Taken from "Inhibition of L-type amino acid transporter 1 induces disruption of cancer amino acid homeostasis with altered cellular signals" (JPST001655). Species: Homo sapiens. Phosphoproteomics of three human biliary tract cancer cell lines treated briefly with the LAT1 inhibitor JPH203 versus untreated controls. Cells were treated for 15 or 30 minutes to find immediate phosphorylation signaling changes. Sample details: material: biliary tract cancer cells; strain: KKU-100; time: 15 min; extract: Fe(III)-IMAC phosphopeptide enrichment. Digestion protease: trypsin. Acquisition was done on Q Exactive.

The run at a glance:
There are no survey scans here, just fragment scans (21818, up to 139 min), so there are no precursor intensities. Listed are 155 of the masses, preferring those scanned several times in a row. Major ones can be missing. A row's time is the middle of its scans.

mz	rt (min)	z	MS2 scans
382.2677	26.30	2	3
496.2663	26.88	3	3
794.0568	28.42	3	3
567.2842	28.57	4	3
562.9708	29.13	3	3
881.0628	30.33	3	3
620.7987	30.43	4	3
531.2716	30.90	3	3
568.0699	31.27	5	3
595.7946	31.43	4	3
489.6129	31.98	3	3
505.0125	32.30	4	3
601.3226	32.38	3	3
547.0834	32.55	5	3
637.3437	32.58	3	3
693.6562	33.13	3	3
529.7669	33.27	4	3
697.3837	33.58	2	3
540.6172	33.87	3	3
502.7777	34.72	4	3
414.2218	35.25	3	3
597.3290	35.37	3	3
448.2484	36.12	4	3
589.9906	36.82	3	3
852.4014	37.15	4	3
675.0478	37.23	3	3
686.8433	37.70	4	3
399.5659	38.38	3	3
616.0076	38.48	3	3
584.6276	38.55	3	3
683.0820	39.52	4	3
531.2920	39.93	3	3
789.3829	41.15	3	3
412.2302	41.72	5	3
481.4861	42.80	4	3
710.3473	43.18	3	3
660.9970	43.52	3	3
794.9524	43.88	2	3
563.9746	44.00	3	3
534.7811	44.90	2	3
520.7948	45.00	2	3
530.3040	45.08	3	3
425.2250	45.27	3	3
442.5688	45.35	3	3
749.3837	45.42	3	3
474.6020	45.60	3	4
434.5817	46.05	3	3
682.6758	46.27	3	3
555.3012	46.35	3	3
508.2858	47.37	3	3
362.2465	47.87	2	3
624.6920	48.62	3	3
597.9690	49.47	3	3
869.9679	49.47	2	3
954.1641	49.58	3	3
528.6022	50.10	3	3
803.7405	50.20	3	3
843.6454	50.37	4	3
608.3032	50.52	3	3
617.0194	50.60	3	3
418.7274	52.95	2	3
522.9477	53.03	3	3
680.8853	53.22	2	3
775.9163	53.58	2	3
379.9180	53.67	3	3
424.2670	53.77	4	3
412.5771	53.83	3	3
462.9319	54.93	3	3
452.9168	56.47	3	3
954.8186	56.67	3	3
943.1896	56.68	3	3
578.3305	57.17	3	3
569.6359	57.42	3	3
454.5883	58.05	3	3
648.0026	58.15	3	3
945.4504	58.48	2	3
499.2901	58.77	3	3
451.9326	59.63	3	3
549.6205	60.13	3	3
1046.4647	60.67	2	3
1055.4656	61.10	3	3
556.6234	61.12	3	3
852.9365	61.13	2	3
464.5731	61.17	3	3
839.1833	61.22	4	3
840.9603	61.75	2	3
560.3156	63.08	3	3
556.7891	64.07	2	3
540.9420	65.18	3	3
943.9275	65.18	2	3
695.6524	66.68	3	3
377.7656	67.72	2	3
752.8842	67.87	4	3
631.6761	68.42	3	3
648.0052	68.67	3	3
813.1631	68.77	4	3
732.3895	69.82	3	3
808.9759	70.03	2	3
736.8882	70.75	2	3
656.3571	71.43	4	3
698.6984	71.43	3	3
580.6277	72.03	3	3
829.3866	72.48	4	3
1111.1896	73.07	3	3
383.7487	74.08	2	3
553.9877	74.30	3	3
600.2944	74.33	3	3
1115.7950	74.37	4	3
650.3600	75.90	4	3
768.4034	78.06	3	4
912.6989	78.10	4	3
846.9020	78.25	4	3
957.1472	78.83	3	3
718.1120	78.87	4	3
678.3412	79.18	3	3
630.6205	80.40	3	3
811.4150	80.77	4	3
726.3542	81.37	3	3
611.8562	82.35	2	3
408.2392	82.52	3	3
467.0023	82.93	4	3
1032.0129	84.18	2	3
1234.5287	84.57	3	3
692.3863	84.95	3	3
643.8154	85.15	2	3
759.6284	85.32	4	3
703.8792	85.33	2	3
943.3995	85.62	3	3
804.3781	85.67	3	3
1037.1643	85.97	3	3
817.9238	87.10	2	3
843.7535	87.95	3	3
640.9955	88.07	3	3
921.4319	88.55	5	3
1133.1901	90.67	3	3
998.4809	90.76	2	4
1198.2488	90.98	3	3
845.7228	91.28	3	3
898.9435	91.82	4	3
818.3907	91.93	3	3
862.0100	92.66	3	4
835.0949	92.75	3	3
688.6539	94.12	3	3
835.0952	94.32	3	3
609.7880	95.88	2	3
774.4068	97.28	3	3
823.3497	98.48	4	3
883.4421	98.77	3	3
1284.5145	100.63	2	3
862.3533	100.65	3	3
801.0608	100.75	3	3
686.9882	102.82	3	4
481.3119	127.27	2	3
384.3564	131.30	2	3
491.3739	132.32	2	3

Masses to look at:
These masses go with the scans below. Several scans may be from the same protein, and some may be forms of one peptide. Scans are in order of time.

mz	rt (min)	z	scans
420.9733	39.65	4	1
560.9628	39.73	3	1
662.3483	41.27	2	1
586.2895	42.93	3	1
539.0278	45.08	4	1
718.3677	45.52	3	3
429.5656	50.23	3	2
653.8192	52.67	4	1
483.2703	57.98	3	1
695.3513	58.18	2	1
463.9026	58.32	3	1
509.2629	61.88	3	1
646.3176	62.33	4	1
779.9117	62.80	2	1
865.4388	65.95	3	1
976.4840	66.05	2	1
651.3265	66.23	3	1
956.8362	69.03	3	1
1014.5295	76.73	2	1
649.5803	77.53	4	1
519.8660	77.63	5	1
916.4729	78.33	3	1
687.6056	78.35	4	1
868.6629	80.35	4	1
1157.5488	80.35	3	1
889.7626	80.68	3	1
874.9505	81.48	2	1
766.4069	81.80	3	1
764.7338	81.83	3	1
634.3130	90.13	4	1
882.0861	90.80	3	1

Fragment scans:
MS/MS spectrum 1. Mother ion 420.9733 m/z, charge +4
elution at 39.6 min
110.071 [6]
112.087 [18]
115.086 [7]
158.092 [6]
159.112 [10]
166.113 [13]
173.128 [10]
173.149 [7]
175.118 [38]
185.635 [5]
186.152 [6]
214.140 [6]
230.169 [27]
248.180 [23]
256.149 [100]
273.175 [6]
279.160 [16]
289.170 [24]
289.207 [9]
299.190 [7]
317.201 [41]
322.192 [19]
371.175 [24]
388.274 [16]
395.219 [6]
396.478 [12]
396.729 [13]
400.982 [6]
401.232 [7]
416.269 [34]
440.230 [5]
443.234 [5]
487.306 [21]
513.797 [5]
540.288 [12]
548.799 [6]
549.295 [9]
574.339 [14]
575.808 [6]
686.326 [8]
Match: [TMT6plex]-SVASLNRS[Phospho]PERR
Probability correct: 98%
Source protein: Tyrosine-protein phosphatase non-receptor type 13 (PTPN13, Q12923)
Fragment assignments: 175.118 -> y1+, 166.113 -> y2++, 279.160 -> y4++, 317.201 -> b1+, 416.269 -> b2+, 487.306 -> b3+, 574.339 -> b4+, 158.092 -> y1-NH3+, 443.234 -> y3-NH3+, 540.288 -> y4-NH3+, 548.799 -> y9-H3PO4++, 513.797 -> b8-H3PO4++, 289.207 -> a1+, 388.274 -> a2+, 396.478 -> p-H3PO4++++, 112.087 -> imm. R-NH3, 230.169 -> cleaved tag, 396.729 -> p-H3PO4++++ 13C

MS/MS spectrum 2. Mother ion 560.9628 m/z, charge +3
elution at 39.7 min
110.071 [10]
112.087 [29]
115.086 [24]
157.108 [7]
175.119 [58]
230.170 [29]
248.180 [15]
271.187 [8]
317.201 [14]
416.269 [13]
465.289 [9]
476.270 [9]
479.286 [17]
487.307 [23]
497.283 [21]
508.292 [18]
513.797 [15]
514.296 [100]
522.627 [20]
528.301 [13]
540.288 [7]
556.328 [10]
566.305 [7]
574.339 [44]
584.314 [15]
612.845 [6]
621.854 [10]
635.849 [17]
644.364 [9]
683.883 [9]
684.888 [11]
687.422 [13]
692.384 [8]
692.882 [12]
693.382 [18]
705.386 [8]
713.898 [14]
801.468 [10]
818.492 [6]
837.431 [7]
The same neutral mass as scan 1, in a different charge state and at about the same time. Recurring here: that scan's b1+, b2+, b3+, b4+ and y1+.
Match: [TMT6plex]-SVASLNRS[Phospho]PERR
Probability correct: 99%
Source protein: Tyrosine-protein phosphatase non-receptor type 13 (PTPN13, Q12923)
Fragment assignments: 175.119 -> y1+, 317.201 -> b1+, 416.269 -> b2+, 487.307 -> b3+, 574.339 -> b4+, 687.422 -> b5+, 801.468 -> b6+, 479.286 -> b7++, 157.108 -> y1-H2O+, 540.288 -> y4-NH3+, 584.314 -> y10-H3PO4++, 556.328 -> b4-H2O+, 513.797 -> b8-H3PO4++, 528.301 -> p-H3PO4+++, 112.087 -> imm. R-NH3, 230.170 -> cleaved tag

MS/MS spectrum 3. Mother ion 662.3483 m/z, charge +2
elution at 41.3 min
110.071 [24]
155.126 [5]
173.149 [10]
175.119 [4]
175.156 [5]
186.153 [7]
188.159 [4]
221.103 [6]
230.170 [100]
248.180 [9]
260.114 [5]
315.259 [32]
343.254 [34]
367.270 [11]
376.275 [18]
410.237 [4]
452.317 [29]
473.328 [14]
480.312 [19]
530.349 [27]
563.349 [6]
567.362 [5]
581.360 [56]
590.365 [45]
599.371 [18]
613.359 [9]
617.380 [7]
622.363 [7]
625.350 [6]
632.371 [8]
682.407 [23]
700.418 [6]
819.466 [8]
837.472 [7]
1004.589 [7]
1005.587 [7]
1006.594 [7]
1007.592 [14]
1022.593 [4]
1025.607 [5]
Match: [TMT6plex]-IHM[Oxidation]S[Phospho]GPK[TMT6plex]
Probability correct: 99%
Source protein: Neuroblast differentiation-associated protein AHNAK (AHNAK, Q09666)
Fragment assignments: 376.275 -> y1+, 473.328 -> y2+, 530.349 -> y3+, 343.254 -> b1+, 480.312 -> b2+, 599.371 -> y4-H3PO4+, 563.349 -> b3-CH4SO+, 315.259 -> a1+, 452.317 -> a2+, 613.359 -> p-H3PO4++, 110.071 -> imm. H, 230.170 -> cleaved tag

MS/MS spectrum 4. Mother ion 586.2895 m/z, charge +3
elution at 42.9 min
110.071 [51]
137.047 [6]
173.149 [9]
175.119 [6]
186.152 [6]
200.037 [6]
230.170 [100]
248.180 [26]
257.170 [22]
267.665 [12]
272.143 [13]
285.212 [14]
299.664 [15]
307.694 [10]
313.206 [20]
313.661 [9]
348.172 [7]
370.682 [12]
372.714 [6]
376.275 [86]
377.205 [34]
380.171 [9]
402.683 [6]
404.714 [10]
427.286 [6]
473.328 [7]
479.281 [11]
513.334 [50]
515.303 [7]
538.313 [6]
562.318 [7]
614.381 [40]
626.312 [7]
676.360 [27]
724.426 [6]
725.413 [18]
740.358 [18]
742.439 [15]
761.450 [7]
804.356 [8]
Match: [TMT6plex]-M[Oxidation]PS[Phospho]M[Oxidation]NIQTHK[TMT6plex]
Probability correct: 99%
Source protein: Neuroblast differentiation-associated protein AHNAK (AHNAK, Q09666)
Fragment assignments: 376.275 -> y1+, 513.334 -> y2+, 257.170 -> y2++, 614.381 -> y3+, 307.694 -> y3++, 742.439 -> y4+, 377.205 -> b1+, 724.426 -> y4-H2O+, 725.413 -> y4-NH3+, 804.356 -> b5-H3PO4+, 110.071 -> imm. H, 230.170 -> cleaved tag

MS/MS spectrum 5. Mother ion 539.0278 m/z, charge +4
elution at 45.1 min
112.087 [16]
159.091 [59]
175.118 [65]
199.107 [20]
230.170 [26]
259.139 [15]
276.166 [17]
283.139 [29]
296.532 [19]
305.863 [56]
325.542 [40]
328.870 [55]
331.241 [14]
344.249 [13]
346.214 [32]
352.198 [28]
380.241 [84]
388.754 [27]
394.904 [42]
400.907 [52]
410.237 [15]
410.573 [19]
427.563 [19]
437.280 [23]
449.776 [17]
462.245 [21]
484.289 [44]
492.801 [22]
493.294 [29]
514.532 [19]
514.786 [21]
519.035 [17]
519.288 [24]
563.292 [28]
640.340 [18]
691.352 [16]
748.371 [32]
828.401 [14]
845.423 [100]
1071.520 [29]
Match: [TMT6plex]-K[TMT6plex]GDRS[Phospho]PEPGQTWTR
Probability correct: 99%
Source protein: Neuroblast differentiation-associated protein AHNAK (AHNAK, Q09666)
Fragment assignments: 175.118 -> y1+, 276.166 -> y2+, 462.245 -> y3+, 563.292 -> y4+, 691.352 -> y5+, 748.371 -> y6+, 845.423 -> y7+, 1071.520 -> y9+, 380.241 -> b3++, 305.863 -> b4+++, 259.139 -> y2-NH3+, 828.401 -> y7-NH3+, 449.776 -> b4-NH3++, 492.801 -> b5-H3PO4++, 514.532 -> p-H3PO4++++, 283.139 -> internal PGQ, 112.087 -> imm. R-NH3, 159.091 -> imm. W, 230.170 -> cleaved tag, 514.786 -> p-H3PO4++++ 13C

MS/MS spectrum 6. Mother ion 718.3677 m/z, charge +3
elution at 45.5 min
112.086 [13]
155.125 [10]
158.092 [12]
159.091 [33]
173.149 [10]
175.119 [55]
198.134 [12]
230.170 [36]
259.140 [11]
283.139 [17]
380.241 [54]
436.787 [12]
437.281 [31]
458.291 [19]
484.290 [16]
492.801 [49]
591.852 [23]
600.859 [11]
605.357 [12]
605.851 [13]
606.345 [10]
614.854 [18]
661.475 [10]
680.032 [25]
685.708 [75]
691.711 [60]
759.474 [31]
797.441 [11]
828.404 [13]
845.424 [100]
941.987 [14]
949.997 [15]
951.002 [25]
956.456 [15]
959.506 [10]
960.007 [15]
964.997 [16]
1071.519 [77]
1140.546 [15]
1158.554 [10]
Same neutral mass as scan 5, at another charge and at about the same time. Shared peaks include scan 5's b3++, y1+, y7+ and y9+.
Match: [TMT6plex]-K[TMT6plex]GDRS[Phospho]PEPGQTWTR
Probability correct: 90%
Source protein: Neuroblast differentiation-associated protein AHNAK (AHNAK, Q09666)
Fragment assignments: 175.119 -> y1+, 845.424 -> y7+, 1071.519 -> y9+, 759.474 -> b3+, 380.241 -> b3++, 458.291 -> b4++, 158.092 -> y1-NH3+, 259.140 -> y2-NH3+, 828.404 -> y7-NH3+, 956.456 -> y8-H2O+, 1140.546 -> y10-H3PO4+, 492.801 -> b5-H3PO4++, 605.851 -> b7-H3PO4++, 797.441 -> b11-H3PO4++, 685.708 -> p-H3PO4+++, 283.139 -> internal PGQ, 112.086 -> imm. R-NH3, 159.091 -> imm. W, 230.170 -> cleaved tag

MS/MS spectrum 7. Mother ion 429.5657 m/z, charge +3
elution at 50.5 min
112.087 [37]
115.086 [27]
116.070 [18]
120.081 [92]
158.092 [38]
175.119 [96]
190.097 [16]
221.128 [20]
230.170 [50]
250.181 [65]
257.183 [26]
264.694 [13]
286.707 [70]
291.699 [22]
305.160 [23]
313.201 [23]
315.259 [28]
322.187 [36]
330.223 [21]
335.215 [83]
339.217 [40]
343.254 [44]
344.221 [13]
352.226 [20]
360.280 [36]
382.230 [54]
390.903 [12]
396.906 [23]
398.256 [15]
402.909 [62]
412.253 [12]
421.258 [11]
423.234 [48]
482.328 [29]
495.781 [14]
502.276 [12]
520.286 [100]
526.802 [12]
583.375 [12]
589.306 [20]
Match: [TMT6plex]-IRTS[Phospho]PTFR
Probability correct: 90%
Alternative assignments: [TMT6plex]-IRT[Phospho]SPTFR (5%)
The site of the modification is ambiguous.
Source protein: Large ribosomal subunit protein uL23 (RPL23A, P62750)
Fragment assignments, assuming the first: 175.119 -> y1+, 322.187 -> y2+, 423.234 -> y3+, 520.286 -> y4+, 343.254 -> b1+, 250.181 -> b2++, 158.092 -> y1-NH3+, 305.160 -> y2-NH3+, 502.276 -> y4-H2O+, 589.306 -> y5-H3PO4+, 482.328 -> b2-NH3+, 583.375 -> b3-NH3+, 291.699 -> b3-H2O++, 335.215 -> b4-H3PO4++, 315.259 -> a1+, 396.906 -> p-H3PO4+++, 112.087 -> imm. R-NH3, 120.081 -> imm. F, 230.170 -> cleaved tag

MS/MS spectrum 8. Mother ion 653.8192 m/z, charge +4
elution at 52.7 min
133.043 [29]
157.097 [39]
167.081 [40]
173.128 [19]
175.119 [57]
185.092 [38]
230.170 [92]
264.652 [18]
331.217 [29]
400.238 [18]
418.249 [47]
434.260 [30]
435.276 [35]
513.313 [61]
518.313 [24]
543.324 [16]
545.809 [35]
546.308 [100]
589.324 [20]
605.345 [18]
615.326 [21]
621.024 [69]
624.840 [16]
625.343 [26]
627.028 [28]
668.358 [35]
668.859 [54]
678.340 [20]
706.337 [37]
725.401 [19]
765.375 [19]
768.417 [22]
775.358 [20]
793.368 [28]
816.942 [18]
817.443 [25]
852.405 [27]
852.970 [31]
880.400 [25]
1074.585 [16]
Match: [TMT6plex]-TSQC[Carbamidomethyl]SSPSLSASPGS[Phospho]PTRPQIR picked at isotope +2
Probability correct: 95%
Source protein: Zinc finger E-box-binding homeobox 1 (ZEB1, P37275)
Fragment assignments: 175.119 -> y1+, 513.313 -> y4+, 434.260 -> y7++, 331.217 -> b1+, 418.249 -> b2+, 546.308 -> b3+, 706.337 -> b4+, 793.368 -> b5+, 880.400 -> b6+, 545.809 -> y10-H3PO4++, 589.324 -> y11-H3PO4++, 624.840 -> y12-H3PO4++, 668.358 -> y13-H3PO4++, 765.375 -> y14-NH3++, 768.417 -> y15-H3PO4++, 816.942 -> y16-H3PO4++, 400.238 -> b2-H2O+, 775.358 -> b5-H2O+, 518.313 -> a3+, 678.340 -> a4+, 852.405 -> a6+, 157.097 -> internal SP-CO, 167.081 -> internal SP-H2O, 185.092 -> internal SP, 133.043 -> imm. C(cam), 230.170 -> cleaved tag, 625.343 -> y12-H3PO4++ 13C, 668.859 -> y13-H3PO4++ 13C, 817.443 -> y16-H3PO4++ 13C

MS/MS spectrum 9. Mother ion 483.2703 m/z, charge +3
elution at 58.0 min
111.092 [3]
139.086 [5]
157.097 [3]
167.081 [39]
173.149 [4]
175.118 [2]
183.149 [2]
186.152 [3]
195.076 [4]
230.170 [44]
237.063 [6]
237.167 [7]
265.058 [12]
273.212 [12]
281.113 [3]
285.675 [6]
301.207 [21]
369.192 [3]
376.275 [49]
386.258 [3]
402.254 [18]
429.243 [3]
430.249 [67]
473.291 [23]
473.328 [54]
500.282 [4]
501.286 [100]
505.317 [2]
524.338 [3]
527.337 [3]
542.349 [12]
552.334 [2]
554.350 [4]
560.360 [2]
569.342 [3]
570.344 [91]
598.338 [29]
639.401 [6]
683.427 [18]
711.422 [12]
Match: [TMT6plex]-AEAPLPS[Phospho]PK[TMT6plex]
Probability correct: 99%
Source protein: Neuroblast differentiation-associated protein AHNAK (AHNAK, Q09666)
Fragment assignments: 376.275 -> y1+, 473.328 -> y2+, 237.167 -> y2++, 369.192 -> y4++, 301.207 -> b1+, 430.249 -> b2+, 501.286 -> b3+, 598.338 -> b4+, 711.422 -> b5+, 542.349 -> y3-H3PO4+, 639.401 -> y4-H3PO4+, 273.212 -> a1+, 402.254 -> a2+, 473.291 -> a3+, 570.344 -> a4+, 683.427 -> a5+, 237.063 -> internal PS[Phospho]-CO, 265.058 -> internal PS[Phospho], 230.170 -> cleaved tag

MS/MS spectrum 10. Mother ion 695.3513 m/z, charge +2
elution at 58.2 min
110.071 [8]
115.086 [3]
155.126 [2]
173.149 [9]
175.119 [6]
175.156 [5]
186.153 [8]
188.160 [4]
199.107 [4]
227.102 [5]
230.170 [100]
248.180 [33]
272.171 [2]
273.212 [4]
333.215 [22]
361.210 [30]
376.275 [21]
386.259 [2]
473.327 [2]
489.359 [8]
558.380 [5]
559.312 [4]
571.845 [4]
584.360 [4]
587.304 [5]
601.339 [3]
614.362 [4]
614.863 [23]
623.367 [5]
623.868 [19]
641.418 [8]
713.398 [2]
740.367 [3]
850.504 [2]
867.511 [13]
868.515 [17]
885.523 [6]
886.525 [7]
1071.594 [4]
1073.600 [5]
Match: [TMT6plex]-MPEM[Oxidation]S[Phospho]IK[TMT6plex]
Probability correct: 99%
Source protein: Neuroblast differentiation-associated protein AHNAK (AHNAK, Q09666)
Fragment assignments: 376.275 -> y1+, 489.359 -> y2+, 361.210 -> b1+, 587.304 -> b3+, 558.380 -> y3-H3PO4+, 333.215 -> a1+, 559.312 -> a3+, 230.170 -> cleaved tag

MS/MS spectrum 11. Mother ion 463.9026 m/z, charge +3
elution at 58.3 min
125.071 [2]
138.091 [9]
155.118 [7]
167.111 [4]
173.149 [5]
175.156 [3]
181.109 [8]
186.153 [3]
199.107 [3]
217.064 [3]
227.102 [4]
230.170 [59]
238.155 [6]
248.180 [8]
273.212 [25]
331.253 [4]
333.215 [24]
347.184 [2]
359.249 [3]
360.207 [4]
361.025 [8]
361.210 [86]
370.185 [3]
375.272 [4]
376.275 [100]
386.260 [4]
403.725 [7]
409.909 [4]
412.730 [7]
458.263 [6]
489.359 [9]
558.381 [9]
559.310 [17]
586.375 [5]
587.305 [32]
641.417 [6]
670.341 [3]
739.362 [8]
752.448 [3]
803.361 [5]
The same neutral mass as scan 10, at another charge and at about the same time. The peaks in common include that scan's b1+, b3+, y1+ and y2+.
Match: [TMT6plex]-MPEM[Oxidation]S[Phospho]IK[TMT6plex]
Probability correct: 99%
Source protein: Neuroblast differentiation-associated protein AHNAK (AHNAK, Q09666)
Fragment assignments: 376.275 -> y1+, 489.359 -> y2+, 361.210 -> b1+, 458.263 -> b2+, 587.305 -> b3+, 359.249 -> y1-NH3+, 558.381 -> y3-H3PO4+, 670.341 -> b4-CH4SO+, 803.361 -> b5-H3PO4+, 333.215 -> a1+, 559.310 -> a3+, 199.107 -> internal PE-CO, 227.102 -> internal PE, 230.170 -> cleaved tag

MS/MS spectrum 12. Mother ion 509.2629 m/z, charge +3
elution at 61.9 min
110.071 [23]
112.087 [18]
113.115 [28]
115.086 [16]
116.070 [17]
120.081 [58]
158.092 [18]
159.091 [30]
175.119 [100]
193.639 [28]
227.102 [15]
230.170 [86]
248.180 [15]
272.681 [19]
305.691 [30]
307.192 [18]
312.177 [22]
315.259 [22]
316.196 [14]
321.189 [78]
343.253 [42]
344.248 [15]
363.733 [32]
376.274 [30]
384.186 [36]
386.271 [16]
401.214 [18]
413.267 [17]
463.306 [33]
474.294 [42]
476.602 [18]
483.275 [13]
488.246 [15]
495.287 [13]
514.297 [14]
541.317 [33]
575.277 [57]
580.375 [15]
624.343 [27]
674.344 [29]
Match: [TMT6plex]-RWS[Phospho]IVSSPER
Probability correct: 99%
Source protein: Tyrosine-protein phosphatase non-receptor type 13 (PTPN13, Q12923)
Fragment assignments: 175.119 -> y1+, 401.214 -> y3+, 488.246 -> y4+, 575.277 -> y5+, 674.344 -> y6+, 386.271 -> b1+, 193.639 -> b1++, 158.092 -> y1-NH3+, 384.186 -> y3-NH3+, 321.189 -> b3-H3PO4++, 514.297 -> b7-H3PO4++, 476.602 -> p-H3PO4+++, 112.087 -> imm. R-NH3, 159.091 -> imm. W, 230.170 -> cleaved tag

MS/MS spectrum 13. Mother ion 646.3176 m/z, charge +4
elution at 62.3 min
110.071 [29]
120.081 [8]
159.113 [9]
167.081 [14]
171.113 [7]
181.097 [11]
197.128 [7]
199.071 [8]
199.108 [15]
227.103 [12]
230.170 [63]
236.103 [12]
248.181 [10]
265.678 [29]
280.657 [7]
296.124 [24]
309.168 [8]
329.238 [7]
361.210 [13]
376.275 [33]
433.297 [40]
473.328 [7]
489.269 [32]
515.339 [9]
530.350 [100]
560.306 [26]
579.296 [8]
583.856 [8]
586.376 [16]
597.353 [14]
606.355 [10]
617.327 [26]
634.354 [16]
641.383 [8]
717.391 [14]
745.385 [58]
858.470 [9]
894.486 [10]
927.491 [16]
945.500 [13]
Match: [TMT6plex]-MQAGQISVQSSEPSS[Phospho]PEPGK[TMT6plex]
Probability correct: 60%
Alternative assignments: [TMT6plex]-MQAGQISVQSSEPS[Phospho]SPEPGK[TMT6plex] (15%); [TMT6plex]-MQAGQISVQSS[Phospho]EPSSPEPGK[TMT6plex] (10%); [TMT6plex]-MQAGQISVQS[Phospho]SEPSSPEPGK[TMT6plex] (10%)
The site of the modification is ambiguous.
Source protein: Zinc finger E-box-binding homeobox 1 (ZEB1, P37275)
Fragment assignments, assuming the first: 376.275 -> y1+, 433.297 -> y2+, 530.350 -> y3+, 265.678 -> y3++, 361.210 -> b1+, 489.269 -> b2+, 560.306 -> b3+, 617.327 -> b4+, 745.385 -> b5+, 858.470 -> b6+, 945.500 -> b7+, 641.383 -> y4-H2O+, 927.491 -> b7-H2O+, 717.391 -> a5+, 199.108 -> internal EP-CO, 227.103 -> internal EP, 230.170 -> cleaved tag

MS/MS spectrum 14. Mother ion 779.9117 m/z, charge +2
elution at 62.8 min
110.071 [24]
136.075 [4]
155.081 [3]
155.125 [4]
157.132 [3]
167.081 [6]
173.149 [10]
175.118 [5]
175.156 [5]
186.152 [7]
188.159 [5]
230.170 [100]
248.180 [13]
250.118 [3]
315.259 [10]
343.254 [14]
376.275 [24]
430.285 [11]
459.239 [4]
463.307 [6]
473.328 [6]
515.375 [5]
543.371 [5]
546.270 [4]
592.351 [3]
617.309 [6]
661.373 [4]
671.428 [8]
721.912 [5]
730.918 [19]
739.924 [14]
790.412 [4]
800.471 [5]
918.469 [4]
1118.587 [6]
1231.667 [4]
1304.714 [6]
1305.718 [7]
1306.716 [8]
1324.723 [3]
Match: [TMT6plex]-LSLQES[Phospho]ESK[TMT6plex]
Probability correct: 99%
Source protein: Bromodomain adjacent to zinc finger domain protein 1A (BAZ1A, Q9NRL2)
Fragment assignments: 376.275 -> y1+, 463.307 -> y2+, 592.351 -> y3+, 343.254 -> b1+, 430.285 -> b2+, 543.371 -> b3+, 671.428 -> b4+, 800.471 -> b5+, 661.373 -> y4-H3PO4+, 790.412 -> y5-H3PO4+, 918.469 -> y6-H3PO4+, 1118.587 -> y8-H3PO4+, 315.259 -> a1+, 515.375 -> a3+, 730.918 -> p-H3PO4++, 230.170 -> cleaved tag

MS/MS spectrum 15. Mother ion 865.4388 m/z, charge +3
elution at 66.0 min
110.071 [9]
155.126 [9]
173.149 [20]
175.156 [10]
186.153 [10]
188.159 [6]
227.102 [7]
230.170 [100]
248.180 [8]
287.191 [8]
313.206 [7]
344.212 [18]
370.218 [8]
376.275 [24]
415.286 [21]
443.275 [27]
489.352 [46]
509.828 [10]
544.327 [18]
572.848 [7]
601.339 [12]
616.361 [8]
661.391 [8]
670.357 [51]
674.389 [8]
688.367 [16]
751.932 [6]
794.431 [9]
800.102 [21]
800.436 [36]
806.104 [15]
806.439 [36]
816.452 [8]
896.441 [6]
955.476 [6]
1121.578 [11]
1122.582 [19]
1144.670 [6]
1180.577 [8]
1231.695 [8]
Match: [TMT6plex]-GGVTGS[Phospho]PEASISGS[Phospho]K[TMT6plex]GDLK[TMT6plex]
Probability correct: 45%
Alternative assignments: [TMT6plex]-GGVTGSPEAS[Phospho]ISGS[Phospho]K[TMT6plex]GDLK[TMT6plex] (15%); [TMT6plex]-GGVTGS[Phospho]PEASIS[Phospho]GSK[TMT6plex]GDLK[TMT6plex] (10%); [TMT6plex]-GGVTGS[Phospho]PEAS[Phospho]ISGSK[TMT6plex]GDLK[TMT6plex] (5%); none of these (25%)
The site of the modification is ambiguous.
Source protein: Neuroblast differentiation-associated protein AHNAK (AHNAK, Q09666), if the peptide is right
Fragment assignments, assuming the first: 376.275 -> y1+, 489.352 -> y2+, 661.391 -> y4+, 509.828 -> y5++, 287.191 -> b1+, 344.212 -> b2+, 443.275 -> b3+, 544.327 -> b4+, 601.339 -> b5+, 572.848 -> y7-H3PO4++, 616.361 -> y8-H3PO4++, 751.932 -> y11-H3PO4++, 816.452 -> y12-H3PO4++, 670.357 -> b6-H3PO4+, 896.441 -> b8-H3PO4+, 415.286 -> a3+, 230.170 -> cleaved tag

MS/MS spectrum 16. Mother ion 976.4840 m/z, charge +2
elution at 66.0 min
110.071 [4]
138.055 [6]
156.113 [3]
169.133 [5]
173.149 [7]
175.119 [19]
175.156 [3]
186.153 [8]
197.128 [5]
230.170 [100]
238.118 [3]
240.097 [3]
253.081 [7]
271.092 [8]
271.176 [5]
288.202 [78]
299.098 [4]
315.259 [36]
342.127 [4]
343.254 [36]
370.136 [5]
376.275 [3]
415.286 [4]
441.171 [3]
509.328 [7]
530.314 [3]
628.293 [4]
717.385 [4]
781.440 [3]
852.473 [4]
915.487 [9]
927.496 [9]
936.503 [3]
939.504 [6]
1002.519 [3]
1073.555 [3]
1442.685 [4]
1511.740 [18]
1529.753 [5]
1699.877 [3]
Match: [TMT6plex]-LPS[Phospho]GSGAASPTGSAVDIR
Probability correct: 70%
Alternative assignments: [TMT6plex]-LPSGS[Phospho]GAASPTGSAVDIR (20%)
The site of the modification is ambiguous.
Source protein: Neuroblast differentiation-associated protein AHNAK (AHNAK, Q09666)
Fragment assignments, assuming the first: 175.119 -> y1+, 288.202 -> y2+, 717.385 -> y7+, 915.487 -> y9+, 1002.519 -> y10+, 1073.555 -> y11+, 343.254 -> b1+, 271.176 -> y2-NH3+, 1511.740 -> y17-H3PO4+, 509.328 -> b3-H3PO4+, 781.440 -> b7-H3PO4+, 852.473 -> b8-H3PO4+, 939.504 -> b9-H3PO4+, 315.259 -> a1+, 927.496 -> p-H3PO4++, 230.170 -> cleaved tag

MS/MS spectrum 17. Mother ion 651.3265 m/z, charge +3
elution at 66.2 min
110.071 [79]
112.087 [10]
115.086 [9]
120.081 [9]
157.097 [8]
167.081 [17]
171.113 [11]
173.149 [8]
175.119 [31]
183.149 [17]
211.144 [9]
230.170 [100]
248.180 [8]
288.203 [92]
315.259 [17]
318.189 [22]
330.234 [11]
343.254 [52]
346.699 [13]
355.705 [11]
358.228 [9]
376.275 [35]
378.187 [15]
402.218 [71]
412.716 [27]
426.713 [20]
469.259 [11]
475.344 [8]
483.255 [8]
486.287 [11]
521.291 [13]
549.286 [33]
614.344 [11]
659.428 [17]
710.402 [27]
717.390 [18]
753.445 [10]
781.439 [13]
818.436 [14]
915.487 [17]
Match: [TMT6plex]-LPS[Phospho]GSGAASPTGSAVDIR
Probability correct: 45%
Alternative assignments: [TMT6plex]-LPSGS[Phospho]GAASPTGSAVDIR (45%)
The site of the modification is ambiguous.
Source protein: Neuroblast differentiation-associated protein AHNAK (AHNAK, Q09666)
Fragment assignments, assuming the first: 175.119 -> y1+, 288.203 -> y2+, 717.390 -> y7+, 818.436 -> y8+, 915.487 -> y9+, 343.254 -> b1+, 710.402 -> b6-H3PO4+, 781.439 -> b7-H3PO4+, 315.259 -> a1+, 112.087 -> imm. R-NH3, 230.170 -> cleaved tag

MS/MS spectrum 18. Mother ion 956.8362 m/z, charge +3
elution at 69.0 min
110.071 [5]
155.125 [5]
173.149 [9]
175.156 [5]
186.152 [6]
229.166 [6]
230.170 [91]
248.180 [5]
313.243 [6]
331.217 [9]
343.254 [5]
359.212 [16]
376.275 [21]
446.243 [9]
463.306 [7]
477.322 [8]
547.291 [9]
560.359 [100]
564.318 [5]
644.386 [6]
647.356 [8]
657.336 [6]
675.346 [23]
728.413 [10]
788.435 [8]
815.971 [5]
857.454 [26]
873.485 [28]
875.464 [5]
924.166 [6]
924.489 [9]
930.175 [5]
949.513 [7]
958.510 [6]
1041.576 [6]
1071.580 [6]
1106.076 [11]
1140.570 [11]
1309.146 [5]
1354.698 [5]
Match: [TMT6plex]-ESTQLS[Phospho]PADLTEGK[TMT6plex]PTDPSK[TMT6plex]
Probability correct: 90%
Alternative assignments: [TMT6plex]-ESTQLSPADLT[Phospho]EGK[TMT6plex]PTDPSK[TMT6plex] (5%)
The site of the modification is ambiguous.
Source protein: RNA cytosine C(5)-methyltransferase NSUN2 (NSUN2, Q08J23)
Fragment assignments, assuming the first: 376.275 -> y1+, 463.306 -> y2+, 560.359 -> y3+, 873.485 -> y6+, 644.386 -> y8++, 815.971 -> y11++, 359.212 -> b1+, 446.243 -> b2+, 547.291 -> b3+, 675.346 -> b4+, 788.435 -> b5+, 657.336 -> b4-H2O+, 857.454 -> b6-H3PO4+, 1140.570 -> b9-H3PO4+, 1354.698 -> b11-H3PO4+, 949.513 -> b14-H3PO4++, 1106.076 -> b17-H3PO4++, 331.217 -> a1+, 647.356 -> a4+, 924.166 -> p-H3PO4+++, 230.170 -> cleaved tag

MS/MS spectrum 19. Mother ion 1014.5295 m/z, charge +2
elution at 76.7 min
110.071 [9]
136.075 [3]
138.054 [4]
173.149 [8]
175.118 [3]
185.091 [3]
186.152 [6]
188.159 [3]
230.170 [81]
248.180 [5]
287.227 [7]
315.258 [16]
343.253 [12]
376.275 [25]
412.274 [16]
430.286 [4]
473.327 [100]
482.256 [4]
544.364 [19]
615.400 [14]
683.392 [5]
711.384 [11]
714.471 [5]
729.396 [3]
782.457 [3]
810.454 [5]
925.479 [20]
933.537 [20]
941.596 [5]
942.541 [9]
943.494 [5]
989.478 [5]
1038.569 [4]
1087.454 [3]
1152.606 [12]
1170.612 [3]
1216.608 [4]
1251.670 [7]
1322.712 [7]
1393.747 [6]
Match: [TMT6plex]-ISM[Oxidation]S[Phospho]EVDLNVAAPK[TMT6plex]
Probability correct: 80%
Alternative assignments: [TMT6plex]-IS[Phospho]M[Oxidation]SEVDLNVAAPK[TMT6plex] (15%)
The site of the modification is ambiguous.
Source protein: Neuroblast differentiation-associated protein AHNAK (AHNAK, Q09666)
Fragment assignments, assuming the first: 376.275 -> y1+, 473.327 -> y2+, 544.364 -> y3+, 615.400 -> y4+, 714.471 -> y5+, 941.596 -> y7+, 343.253 -> b1+, 430.286 -> b2+, 1087.454 -> b7+, 412.274 -> b2-H2O+, 989.478 -> b7-H3PO4+, 1216.608 -> b9-H3PO4+, 315.258 -> a1+, 230.170 -> cleaved tag

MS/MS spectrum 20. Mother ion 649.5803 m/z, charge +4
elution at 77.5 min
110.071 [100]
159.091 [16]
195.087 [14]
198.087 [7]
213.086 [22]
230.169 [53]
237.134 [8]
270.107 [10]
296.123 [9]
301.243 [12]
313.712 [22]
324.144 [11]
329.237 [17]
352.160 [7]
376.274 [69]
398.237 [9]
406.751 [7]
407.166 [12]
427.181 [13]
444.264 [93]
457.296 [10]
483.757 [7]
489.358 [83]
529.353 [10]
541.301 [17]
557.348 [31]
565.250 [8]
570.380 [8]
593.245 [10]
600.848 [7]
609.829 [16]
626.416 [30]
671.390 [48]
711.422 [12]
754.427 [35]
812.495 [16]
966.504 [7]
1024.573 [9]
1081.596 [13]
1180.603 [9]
Match: [TMT6plex]-VDINT[Phospho]PDVDVHGPDWHLK[TMT6plex]
Probability correct: 99%
Source protein: Neuroblast differentiation-associated protein AHNAK (AHNAK, Q09666)
Fragment assignments: 376.274 -> y1+, 489.358 -> y2+, 626.416 -> y3+, 313.712 -> y3++, 812.495 -> y4+, 406.751 -> y4++, 1024.573 -> y6+, 1081.596 -> y7+, 541.301 -> y7++, 609.829 -> y8++, 329.237 -> b1+, 444.264 -> b2+, 557.348 -> b3+, 671.390 -> b4+, 398.237 -> y4-NH3++, 754.427 -> b5-H3PO4+, 966.504 -> b7-H3PO4+, 1180.603 -> b9-H3PO4+, 301.243 -> a1+, 529.353 -> a3+, 195.087 -> internal HG, 213.086 -> internal PD, 237.134 -> internal VH, 270.107 -> internal GPD, 324.144 -> internal WH, 352.160 -> internal DVH, 407.166 -> internal HGPD, 427.181 -> internal PDVD, 110.071 -> imm. H, 159.091 -> imm. W, 230.169 -> cleaved tag

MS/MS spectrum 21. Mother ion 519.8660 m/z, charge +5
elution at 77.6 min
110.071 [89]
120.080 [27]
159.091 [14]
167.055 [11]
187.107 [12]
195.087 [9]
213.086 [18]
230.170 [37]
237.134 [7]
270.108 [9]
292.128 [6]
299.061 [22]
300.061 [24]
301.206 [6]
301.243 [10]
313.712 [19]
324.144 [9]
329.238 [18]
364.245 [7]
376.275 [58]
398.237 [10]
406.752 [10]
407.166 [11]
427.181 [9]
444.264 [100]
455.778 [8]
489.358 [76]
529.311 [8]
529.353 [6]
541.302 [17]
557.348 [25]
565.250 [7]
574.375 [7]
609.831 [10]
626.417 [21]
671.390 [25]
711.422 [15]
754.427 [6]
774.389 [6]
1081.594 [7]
Same neutral mass as scan 20, in a different charge state and at about the same time. Recurring here: scan 20's y1+, y2+, y3+, y3++, y4++, y7+, y7++ and y8++.
Match: [TMT6plex]-VDINT[Phospho]PDVDVHGPDWHLK[TMT6plex]
Probability correct: 99%
Source protein: Neuroblast differentiation-associated protein AHNAK (AHNAK, Q09666)
Fragment assignments: 376.275 -> y1+, 489.358 -> y2+, 626.417 -> y3+, 313.712 -> y3++, 406.752 -> y4++, 1081.594 -> y7+, 541.302 -> y7++, 609.831 -> y8++, 329.238 -> b1+, 444.264 -> b2+, 557.348 -> b3+, 671.390 -> b4+, 398.237 -> y4-NH3++, 754.427 -> b5-H3PO4+, 301.243 -> a1+, 529.353 -> a3+, 195.087 -> internal HG, 213.086 -> internal PD, 237.134 -> internal VH, 270.108 -> internal GPD, 324.144 -> internal WH, 407.166 -> internal HGPD, 427.181 -> internal PDVD, 110.071 -> imm. H, 159.091 -> imm. W, 230.170 -> cleaved tag

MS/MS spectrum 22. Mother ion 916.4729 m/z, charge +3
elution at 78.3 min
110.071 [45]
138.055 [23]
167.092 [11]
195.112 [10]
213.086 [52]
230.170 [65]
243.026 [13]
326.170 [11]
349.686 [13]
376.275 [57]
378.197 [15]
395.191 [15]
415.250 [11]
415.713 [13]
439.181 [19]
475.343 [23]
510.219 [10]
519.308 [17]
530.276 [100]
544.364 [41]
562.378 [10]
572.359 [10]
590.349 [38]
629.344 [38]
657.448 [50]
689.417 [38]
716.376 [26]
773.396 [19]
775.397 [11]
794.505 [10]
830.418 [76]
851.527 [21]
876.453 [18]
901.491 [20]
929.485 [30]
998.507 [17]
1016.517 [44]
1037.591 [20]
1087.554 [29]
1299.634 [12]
Match: [TMT6plex]-GGADVSGGVSAPDISLGEGHLS[Phospho]VK[TMT6plex]
Probability correct: 99%
Source protein: Neuroblast differentiation-associated protein AHNAK (AHNAK, Q09666)
Fragment assignments: 376.275 -> y1+, 475.343 -> y2+, 415.250 -> b3+, 530.276 -> b4+, 629.344 -> b5+, 716.376 -> b6+, 773.396 -> b7+, 830.418 -> b8+, 929.485 -> b9+, 1016.517 -> b10+, 1087.554 -> b11+, 1299.634 -> b13+, 544.364 -> y3-H3PO4+, 657.448 -> y4-H3PO4+, 794.505 -> y5-H3PO4+, 851.527 -> y6-H3PO4+, 1037.591 -> y8-H3PO4+, 998.507 -> b10-H2O+, 901.491 -> a9+, 213.086 -> internal PD, 326.170 -> internal PDI, 110.071 -> imm. H, 230.170 -> cleaved tag

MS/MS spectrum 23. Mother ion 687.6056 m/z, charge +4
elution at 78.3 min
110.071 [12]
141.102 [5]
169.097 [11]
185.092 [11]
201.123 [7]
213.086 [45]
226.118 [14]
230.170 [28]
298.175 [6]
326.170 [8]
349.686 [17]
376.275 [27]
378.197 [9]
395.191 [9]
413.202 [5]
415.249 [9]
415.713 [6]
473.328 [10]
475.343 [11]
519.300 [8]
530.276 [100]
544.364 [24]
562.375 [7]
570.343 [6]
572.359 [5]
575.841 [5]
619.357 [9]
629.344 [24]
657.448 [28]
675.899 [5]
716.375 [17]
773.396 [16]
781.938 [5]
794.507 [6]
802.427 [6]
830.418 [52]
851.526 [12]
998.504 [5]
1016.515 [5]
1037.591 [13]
Same neutral mass as scan 22, in a different charge state and at about the same time. Recurring here: that scan's b4+, b5+, b6+, b7+, b8+, b10+, y1+ and y2+.
Match: [TMT6plex]-GGADVSGGVSAPDISLGEGHLS[Phospho]VK[TMT6plex]
Probability correct: 99%
Source protein: Neuroblast differentiation-associated protein AHNAK (AHNAK, Q09666)
Fragment assignments: 376.275 -> y1+, 475.343 -> y2+, 415.249 -> b3+, 530.276 -> b4+, 629.344 -> b5+, 716.375 -> b6+, 773.396 -> b7+, 830.418 -> b8+, 1016.515 -> b10+, 544.364 -> y3-H3PO4+, 657.448 -> y4-H3PO4+, 794.507 -> y5-H3PO4+, 851.526 -> y6-H3PO4+, 1037.591 -> y8-H3PO4+, 519.300 -> y8-H3PO4++, 575.841 -> y9-H3PO4++, 619.357 -> y10-H3PO4++, 675.899 -> y11-H3PO4++, 781.938 -> y13-H3PO4++, 998.504 -> b10-H2O+, 802.427 -> a8+, 141.102 -> internal AP-CO, 169.097 -> internal AP, 185.092 -> internal PD-CO, 201.123 -> internal IS, 213.086 -> internal PD, 326.170 -> internal PDI, 413.202 -> internal PDIS, 110.071 -> imm. H, 230.170 -> cleaved tag

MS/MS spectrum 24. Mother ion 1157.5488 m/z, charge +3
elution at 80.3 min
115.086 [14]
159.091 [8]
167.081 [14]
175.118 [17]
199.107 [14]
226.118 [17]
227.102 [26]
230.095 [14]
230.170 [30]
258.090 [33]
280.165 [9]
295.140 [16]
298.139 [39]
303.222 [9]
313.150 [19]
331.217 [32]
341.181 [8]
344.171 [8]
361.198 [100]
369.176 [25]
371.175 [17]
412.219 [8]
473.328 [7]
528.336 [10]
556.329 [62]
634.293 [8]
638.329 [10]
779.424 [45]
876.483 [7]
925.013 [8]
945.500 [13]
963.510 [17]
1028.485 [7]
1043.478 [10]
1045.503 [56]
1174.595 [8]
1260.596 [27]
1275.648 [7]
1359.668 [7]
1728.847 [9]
Match: [TMT6plex]-TPQPGS[Phospho]PSPNTPC[Carbamidomethyl]LPEAAVSQPGSAVASDWR
Probability correct: 85%
Alternative assignments: [TMT6plex]-TPQPGSPS[Phospho]PNTPC[Carbamidomethyl]LPEAAVSQPGSAVASDWR (5%)
The site of the modification is ambiguous.
Source protein: Telomere length regulation protein TEL2 homolog (TELO2, Q9Y4R8)
Fragment assignments, assuming the first: 175.118 -> y1+, 361.198 -> y2+, 634.293 -> y5+, 1045.503 -> y10+, 1260.596 -> y12+, 1359.668 -> y13+, 331.217 -> b1+, 556.329 -> b3+, 344.171 -> y2-NH3+, 1028.485 -> y10-NH3+, 779.424 -> b6-H3PO4+, 876.483 -> b7-H3PO4+, 963.510 -> b8-H3PO4+, 1043.478 -> b8-H2O+, 1174.595 -> b10-H3PO4+, 1275.648 -> b11-H3PO4+, 303.222 -> a1+, 528.336 -> a3+, 199.107 -> internal TP, 226.118 -> internal PQ, 227.102 -> internal PE, 230.095 -> internal PC[Carbamidomethyl]-CO, 258.090 -> internal PC[Carbamidomethyl], 295.140 -> internal PNT-H2O, 298.139 -> internal PEA, 313.150 -> internal PNT, 369.176 -> internal PEAA, 371.175 -> internal PC[Carbamidomethyl]L, 412.219 -> internal VSQP, 159.091 -> imm. W, 230.170 -> cleaved tag

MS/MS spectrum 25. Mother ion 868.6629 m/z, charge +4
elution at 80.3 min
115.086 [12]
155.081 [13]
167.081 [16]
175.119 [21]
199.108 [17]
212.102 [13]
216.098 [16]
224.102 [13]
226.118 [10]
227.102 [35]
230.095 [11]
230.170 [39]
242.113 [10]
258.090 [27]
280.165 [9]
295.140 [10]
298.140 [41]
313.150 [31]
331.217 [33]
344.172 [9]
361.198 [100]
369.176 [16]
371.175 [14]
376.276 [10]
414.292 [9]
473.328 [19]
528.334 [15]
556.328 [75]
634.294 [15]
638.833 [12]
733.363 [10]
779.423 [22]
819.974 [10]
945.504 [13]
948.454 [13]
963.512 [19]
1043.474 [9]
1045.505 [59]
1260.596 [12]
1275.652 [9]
Match: [TMT6plex]-TPQPGS[Phospho]PSPNTPC[Carbamidomethyl]LPEAAVSQPGSAVASDWR picked at isotope +1
Probability correct: 85%
Alternative assignments: none of these (15%)
Source protein: Telomere length regulation protein TEL2 homolog (TELO2, Q9Y4R8)
Fragment assignments: 175.119 -> y1+, 361.198 -> y2+, 634.294 -> y5+, 733.363 -> y6+, 948.454 -> y9+, 1045.505 -> y10+, 1260.596 -> y12+, 331.217 -> b1+, 556.328 -> b3+, 344.172 -> y2-NH3+, 779.423 -> b6-H3PO4+, 963.512 -> b8-H3PO4+, 1043.474 -> b8-H2O+, 1275.652 -> b11-H3PO4+, 528.334 -> a3+, 155.081 -> internal PG, 199.108 -> internal TP, 212.102 -> internal PN, 216.098 -> internal NT, 224.102 -> internal PGS-H2O, 226.118 -> internal PQ, 227.102 -> internal PE, 230.095 -> internal PC[Carbamidomethyl]-CO, 242.113 -> internal PGS, 258.090 -> internal PC[Carbamidomethyl], 295.140 -> internal PNT-H2O, 298.140 -> internal PEA, 313.150 -> internal PNT, 369.176 -> internal PEAA, 371.175 -> internal PC[Carbamidomethyl]L, 230.170 -> cleaved tag

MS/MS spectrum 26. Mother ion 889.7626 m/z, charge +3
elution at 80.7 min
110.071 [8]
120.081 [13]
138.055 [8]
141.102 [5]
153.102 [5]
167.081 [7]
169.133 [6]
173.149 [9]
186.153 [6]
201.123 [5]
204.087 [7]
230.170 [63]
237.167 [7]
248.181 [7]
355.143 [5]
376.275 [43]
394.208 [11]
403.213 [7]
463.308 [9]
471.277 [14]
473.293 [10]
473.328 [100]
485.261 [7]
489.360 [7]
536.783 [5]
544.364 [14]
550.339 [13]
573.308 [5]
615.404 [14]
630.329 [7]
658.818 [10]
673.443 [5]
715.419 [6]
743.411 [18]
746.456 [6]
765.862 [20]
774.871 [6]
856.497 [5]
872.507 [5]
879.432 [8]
Match: [TMT6plex]-TGT[Phospho]C[Carbamidomethyl]RISMS[Phospho]EVDLNVAAPK[TMT6plex]
Probability correct: 30%
Alternative assignments: [TMT6plex]-TGT[Phospho]C[Carbamidomethyl]RIS[Phospho]MSEVDLNVAAPK[TMT6plex] (25%); [TMT6plex]-T[Phospho]GTC[Carbamidomethyl]RISMS[Phospho]EVDLNVAAPK[TMT6plex] (10%); [TMT6plex]-T[Phospho]GTC[Carbamidomethyl]RIS[Phospho]MSEVDLNVAAPK[TMT6plex] (10%); none of these (25%)
The site of the modification is ambiguous.
Source protein: Neuroblast differentiation-associated protein AHNAK (AHNAK, Q09666)
Fragment assignments, assuming the first: 376.275 -> y1+, 473.328 -> y2+, 237.167 -> y2++, 544.364 -> y3+, 615.404 -> y4+, 471.277 -> b3-H3PO4+, 394.208 -> b5-H3PO4++, 230.170 -> cleaved tag

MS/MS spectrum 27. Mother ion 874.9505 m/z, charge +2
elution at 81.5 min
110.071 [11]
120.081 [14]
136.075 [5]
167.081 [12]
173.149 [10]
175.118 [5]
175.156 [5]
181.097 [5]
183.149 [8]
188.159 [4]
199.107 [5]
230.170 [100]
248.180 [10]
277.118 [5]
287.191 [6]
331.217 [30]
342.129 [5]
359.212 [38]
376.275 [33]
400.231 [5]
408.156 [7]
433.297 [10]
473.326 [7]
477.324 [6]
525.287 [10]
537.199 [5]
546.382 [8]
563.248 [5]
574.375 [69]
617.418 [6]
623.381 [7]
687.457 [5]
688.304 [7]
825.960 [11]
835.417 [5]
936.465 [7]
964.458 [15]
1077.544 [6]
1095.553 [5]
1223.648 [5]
Match: [TMT6plex]-EPS[Phospho]YFEIPTK[TMT6plex]
Probability correct: 99%
Source protein: Centrosomal protein of 170 kDa (CEP170, Q5SW79) (or a close relative)
Fragment assignments: 376.275 -> y1+, 477.324 -> y2+, 574.375 -> y3+, 687.457 -> y4+, 359.212 -> b1+, 525.287 -> b3-H3PO4+, 835.417 -> b5-H3PO4+, 964.458 -> b6-H3PO4+, 1077.544 -> b7-H3PO4+, 331.217 -> a1+, 825.960 -> p-H3PO4++, 181.097 -> internal PT-H2O, 199.107 -> internal PT, 277.118 -> internal FE, 120.081 -> imm. F, 136.075 -> imm. Y, 230.170 -> cleaved tag

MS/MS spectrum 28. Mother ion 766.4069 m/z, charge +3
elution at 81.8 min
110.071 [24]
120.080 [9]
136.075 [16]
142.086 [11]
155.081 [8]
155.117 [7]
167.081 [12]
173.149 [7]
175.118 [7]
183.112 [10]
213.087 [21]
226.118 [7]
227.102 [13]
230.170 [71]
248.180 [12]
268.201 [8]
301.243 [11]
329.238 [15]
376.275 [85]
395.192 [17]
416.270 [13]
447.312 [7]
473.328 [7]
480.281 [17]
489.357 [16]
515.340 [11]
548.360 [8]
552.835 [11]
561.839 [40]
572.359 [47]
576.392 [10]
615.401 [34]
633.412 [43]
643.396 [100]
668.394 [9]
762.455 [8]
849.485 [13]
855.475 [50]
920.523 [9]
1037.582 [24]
Match: [TMT6plex]-VSVGAPDLS[Phospho]LEASEGSIK[TMT6plex]
Probability correct: 99%
Source protein: Neuroblast differentiation-associated protein AHNAK (AHNAK, Q09666)
Fragment assignments: 376.275 -> y1+, 489.357 -> y2+, 576.392 -> y3+, 633.412 -> y4+, 762.455 -> y5+, 849.485 -> y6+, 920.523 -> y7+, 329.238 -> b1+, 416.270 -> b2+, 515.340 -> b3+, 572.359 -> b4+, 643.396 -> b5+, 855.475 -> b7+, 615.401 -> y4-H2O+, 1037.582 -> b9-H3PO4+, 301.243 -> a1+, 213.087 -> internal PD, 226.118 -> internal GAP, 230.170 -> cleaved tag

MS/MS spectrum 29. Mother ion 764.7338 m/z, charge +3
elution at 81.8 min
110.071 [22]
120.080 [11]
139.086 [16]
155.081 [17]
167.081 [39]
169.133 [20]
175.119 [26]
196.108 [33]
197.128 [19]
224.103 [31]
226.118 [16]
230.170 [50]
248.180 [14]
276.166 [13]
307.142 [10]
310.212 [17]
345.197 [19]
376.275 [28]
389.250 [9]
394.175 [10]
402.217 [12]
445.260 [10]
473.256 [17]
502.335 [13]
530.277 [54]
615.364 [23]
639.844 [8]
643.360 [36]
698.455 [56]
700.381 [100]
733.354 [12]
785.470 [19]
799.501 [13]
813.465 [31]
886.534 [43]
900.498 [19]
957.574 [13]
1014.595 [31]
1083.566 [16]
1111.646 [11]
Match: [TMT6plex]-DGAGLGLSGGS[Phospho]PGASTPVLLTR
Probability correct: 95%
Source protein: FHF complex subunit HOOK-interacting protein 1B (FHIP1B, Q8N612)
Fragment assignments: 175.119 -> y1+, 276.166 -> y2+, 389.250 -> y3+, 502.335 -> y4+, 698.455 -> y6+, 799.501 -> y7+, 886.534 -> y8+, 957.574 -> y9+, 1014.595 -> y10+, 1111.646 -> y11+, 345.197 -> b1+, 402.217 -> b2+, 473.256 -> b3+, 530.277 -> b4+, 643.360 -> b5+, 700.381 -> b6+, 813.465 -> b7+, 900.498 -> b8+, 1083.566 -> b11-H3PO4+, 445.260 -> a3+, 615.364 -> a5+, 785.470 -> a7+, 155.081 -> internal PG, 169.133 -> internal PV-CO, 197.128 -> internal PV, 226.118 -> internal PGA, 310.212 -> internal PVL, 230.170 -> cleaved tag

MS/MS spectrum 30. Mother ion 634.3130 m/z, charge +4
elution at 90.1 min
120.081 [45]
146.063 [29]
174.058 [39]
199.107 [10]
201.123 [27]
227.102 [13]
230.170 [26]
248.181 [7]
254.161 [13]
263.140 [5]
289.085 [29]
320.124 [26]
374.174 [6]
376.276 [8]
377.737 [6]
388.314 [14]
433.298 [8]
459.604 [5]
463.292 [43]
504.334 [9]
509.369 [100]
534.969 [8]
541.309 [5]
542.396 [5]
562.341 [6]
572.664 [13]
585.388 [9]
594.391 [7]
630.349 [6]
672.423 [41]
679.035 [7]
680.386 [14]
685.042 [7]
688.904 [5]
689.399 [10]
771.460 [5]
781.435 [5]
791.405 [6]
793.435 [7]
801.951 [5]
Match: [Acetyl]-MDLFGDLPEPERS[Phospho]PRPAAGK[TMT6plex]
Probability correct: 90%
Source protein: Integrin-linked kinase-associated serine/threonine phosphatase 2C (ILKAP, Q9H0C8)
Fragment assignments: 376.276 -> y1+, 433.298 -> y2+, 504.334 -> y3+, 672.423 -> y5+, 463.292 -> y7++, 174.058 -> b1+, 289.085 -> b2+, 688.904 -> y11-H3PO4++, 801.951 -> y13-H3PO4++, 146.063 -> a1+, 374.174 -> a3+, 199.107 -> internal PE-CO, 227.102 -> internal PE, 254.161 -> internal PR, 320.124 -> internal FGD, 120.081 -> imm. F, 230.170 -> cleaved tag

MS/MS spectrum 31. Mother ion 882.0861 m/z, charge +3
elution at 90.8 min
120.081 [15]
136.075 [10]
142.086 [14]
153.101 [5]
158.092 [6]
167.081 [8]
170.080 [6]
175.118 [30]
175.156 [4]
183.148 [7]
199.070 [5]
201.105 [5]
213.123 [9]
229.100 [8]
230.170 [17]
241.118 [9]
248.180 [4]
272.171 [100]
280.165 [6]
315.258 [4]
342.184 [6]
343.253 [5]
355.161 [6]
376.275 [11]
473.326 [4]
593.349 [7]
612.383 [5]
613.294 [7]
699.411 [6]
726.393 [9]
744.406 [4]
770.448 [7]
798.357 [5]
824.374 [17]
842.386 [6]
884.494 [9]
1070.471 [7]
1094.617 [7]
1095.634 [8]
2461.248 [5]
Match: [TMT6plex]-LSS[Phospho]SGTPMLAGVSEYELPEDPR
Probability correct: 30%
Alternative assignments: [TMT6plex]-LS[Phospho]SSGTPMLAGVSEYELPEDPR (30%); [TMT6plex]-LSSS[Phospho]GTPMLAGVSEYELPEDPR (25%); none of these (15%)
The site of the modification is ambiguous.
Source protein: Fibroblast growth factor receptor 1 (FGFR1, P11362)
Fragment assignments, assuming the first: 175.118 -> y1+, 272.171 -> y2+, 613.294 -> y5+, 343.253 -> b1+, 842.386 -> b6+, 1070.471 -> b8+, 158.092 -> y1-NH3+, 744.406 -> b6-H3PO4+, 824.374 -> b6-H2O+, 315.258 -> a1+, 201.105 -> internal PM-CO, 229.100 -> internal PM, 342.184 -> internal PML, 136.075 -> imm. Y, 230.170 -> cleaved tag

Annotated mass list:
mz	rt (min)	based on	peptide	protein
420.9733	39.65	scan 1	[TMT6plex]-SVASLNRS[Phospho]PERR	PTPN13
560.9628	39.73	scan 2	[TMT6plex]-SVASLNRS[Phospho]PERR	PTPN13
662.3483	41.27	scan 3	[TMT6plex]-IHM[Oxidation]S[Phospho]GPK[TMT6plex]	AHNAK
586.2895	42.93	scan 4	[TMT6plex]-M[Oxidation]PS[Phospho]M[Oxidation]NIQTHK[TMT6plex]	AHNAK
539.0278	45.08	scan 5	[TMT6plex]-K[TMT6plex]GDRS[Phospho]PEPGQTWTR	AHNAK
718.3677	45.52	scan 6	[TMT6plex]-K[TMT6plex]GDRS[Phospho]PEPGQTWTR	AHNAK
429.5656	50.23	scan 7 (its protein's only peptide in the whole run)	[TMT6plex]-IRTS[Phospho]PTFR (site uncertain)	RPL23A (rests on one peptide)
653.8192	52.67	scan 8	[TMT6plex]-TSQC[Carbamidomethyl]SSPSLSASPGS[Phospho]PTRPQIR picked at isotope +2	ZEB1
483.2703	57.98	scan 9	[TMT6plex]-AEAPLPS[Phospho]PK[TMT6plex]	AHNAK
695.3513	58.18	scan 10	[TMT6plex]-MPEM[Oxidation]S[Phospho]IK[TMT6plex]	AHNAK
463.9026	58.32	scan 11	[TMT6plex]-MPEM[Oxidation]S[Phospho]IK[TMT6plex]	AHNAK
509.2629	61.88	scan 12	[TMT6plex]-RWS[Phospho]IVSSPER	PTPN13
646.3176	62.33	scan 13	[TMT6plex]-MQAGQISVQSSEPSS[Phospho]PEPGK[TMT6plex] (site uncertain)	ZEB1
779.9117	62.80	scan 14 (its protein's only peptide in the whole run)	[TMT6plex]-LSLQES[Phospho]ESK[TMT6plex]	BAZ1A (rests on one peptide)
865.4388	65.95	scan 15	[TMT6plex]-GGVTGS[Phospho]PEASISGS[Phospho]K[TMT6plex]GDLK[TMT6plex] (only a guess)	AHNAK, if the peptide is right
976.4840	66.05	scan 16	[TMT6plex]-LPS[Phospho]GSGAASPTGSAVDIR (site uncertain)	AHNAK
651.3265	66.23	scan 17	[TMT6plex]-LPS[Phospho]GSGAASPTGSAVDIR (site uncertain)	AHNAK
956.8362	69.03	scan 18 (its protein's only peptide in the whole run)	[TMT6plex]-ESTQLS[Phospho]PADLTEGK[TMT6plex]PTDPSK[TMT6plex] (site uncertain)	NSUN2 (rests on one peptide)
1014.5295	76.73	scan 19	[TMT6plex]-ISM[Oxidation]S[Phospho]EVDLNVAAPK[TMT6plex] (site uncertain)	AHNAK
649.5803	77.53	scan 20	[TMT6plex]-VDINT[Phospho]PDVDVHGPDWHLK[TMT6plex]	AHNAK
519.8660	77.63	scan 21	[TMT6plex]-VDINT[Phospho]PDVDVHGPDWHLK[TMT6plex]	AHNAK
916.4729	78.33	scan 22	[TMT6plex]-GGADVSGGVSAPDISLGEGHLS[Phospho]VK[TMT6plex]	AHNAK
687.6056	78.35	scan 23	[TMT6plex]-GGADVSGGVSAPDISLGEGHLS[Phospho]VK[TMT6plex]	AHNAK
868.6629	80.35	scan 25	[TMT6plex]-TPQPGS[Phospho]PSPNTPC[Carbamidomethyl]LPEAAVSQPGSAVASDWR picked at isotope +1	TELO2
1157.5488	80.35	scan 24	[TMT6plex]-TPQPGS[Phospho]PSPNTPC[Carbamidomethyl]LPEAAVSQPGSAVASDWR (site uncertain)	TELO2
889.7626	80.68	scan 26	[TMT6plex]-TGT[Phospho]C[Carbamidomethyl]RISMS[Phospho]EVDLNVAAPK[TMT6plex] (site uncertain)	AHNAK
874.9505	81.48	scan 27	[TMT6plex]-EPS[Phospho]YFEIPTK[TMT6plex]	CEP170 (or a close relative)
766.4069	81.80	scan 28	[TMT6plex]-VSVGAPDLS[Phospho]LEASEGSIK[TMT6plex]	AHNAK
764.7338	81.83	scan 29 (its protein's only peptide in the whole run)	[TMT6plex]-DGAGLGLSGGS[Phospho]PGASTPVLLTR	FHIP1B (rests on one peptide)
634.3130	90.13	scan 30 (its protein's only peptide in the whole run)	[Acetyl]-MDLFGDLPEPERS[Phospho]PRPAAGK[TMT6plex]	ILKAP (rests on one peptide)
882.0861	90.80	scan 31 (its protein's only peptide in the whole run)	[TMT6plex]-LSS[Phospho]SGTPMLAGVSEYELPEDPR (site uncertain)	FGFR1 (rests on one peptide)

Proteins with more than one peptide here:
- Scans 1, 2 and 12: 2 peptides of Tyrosine-protein phosphatase non-receptor type 13 (PTPN13, Q12923). These scans cover residues 1026-1037 and 1080-1089 of its 2485 residues.
- Scans 3, 4, 5, 6, 9, 10, 11, 16, 17, 19, 20, 21, 22, 23, 26 and 28: 11 peptides of Neuroblast differentiation-associated protein AHNAK (AHNAK, Q09666). These scans cover residues 89-102, 208-225, 564-582, 1441-1447, 1569-1578, 4762-4779, 5028-5034, 5104-5112, 5385-5402 and 5568-5591 of its 5890 residues. Scan 15 may belong here too.
- Scans 8 and 13: 2 peptides of Zinc finger E-box-binding homeobox 1 (ZEB1, P37275). These scans cover residues 308-329 and 632-651 of its 1124 residues.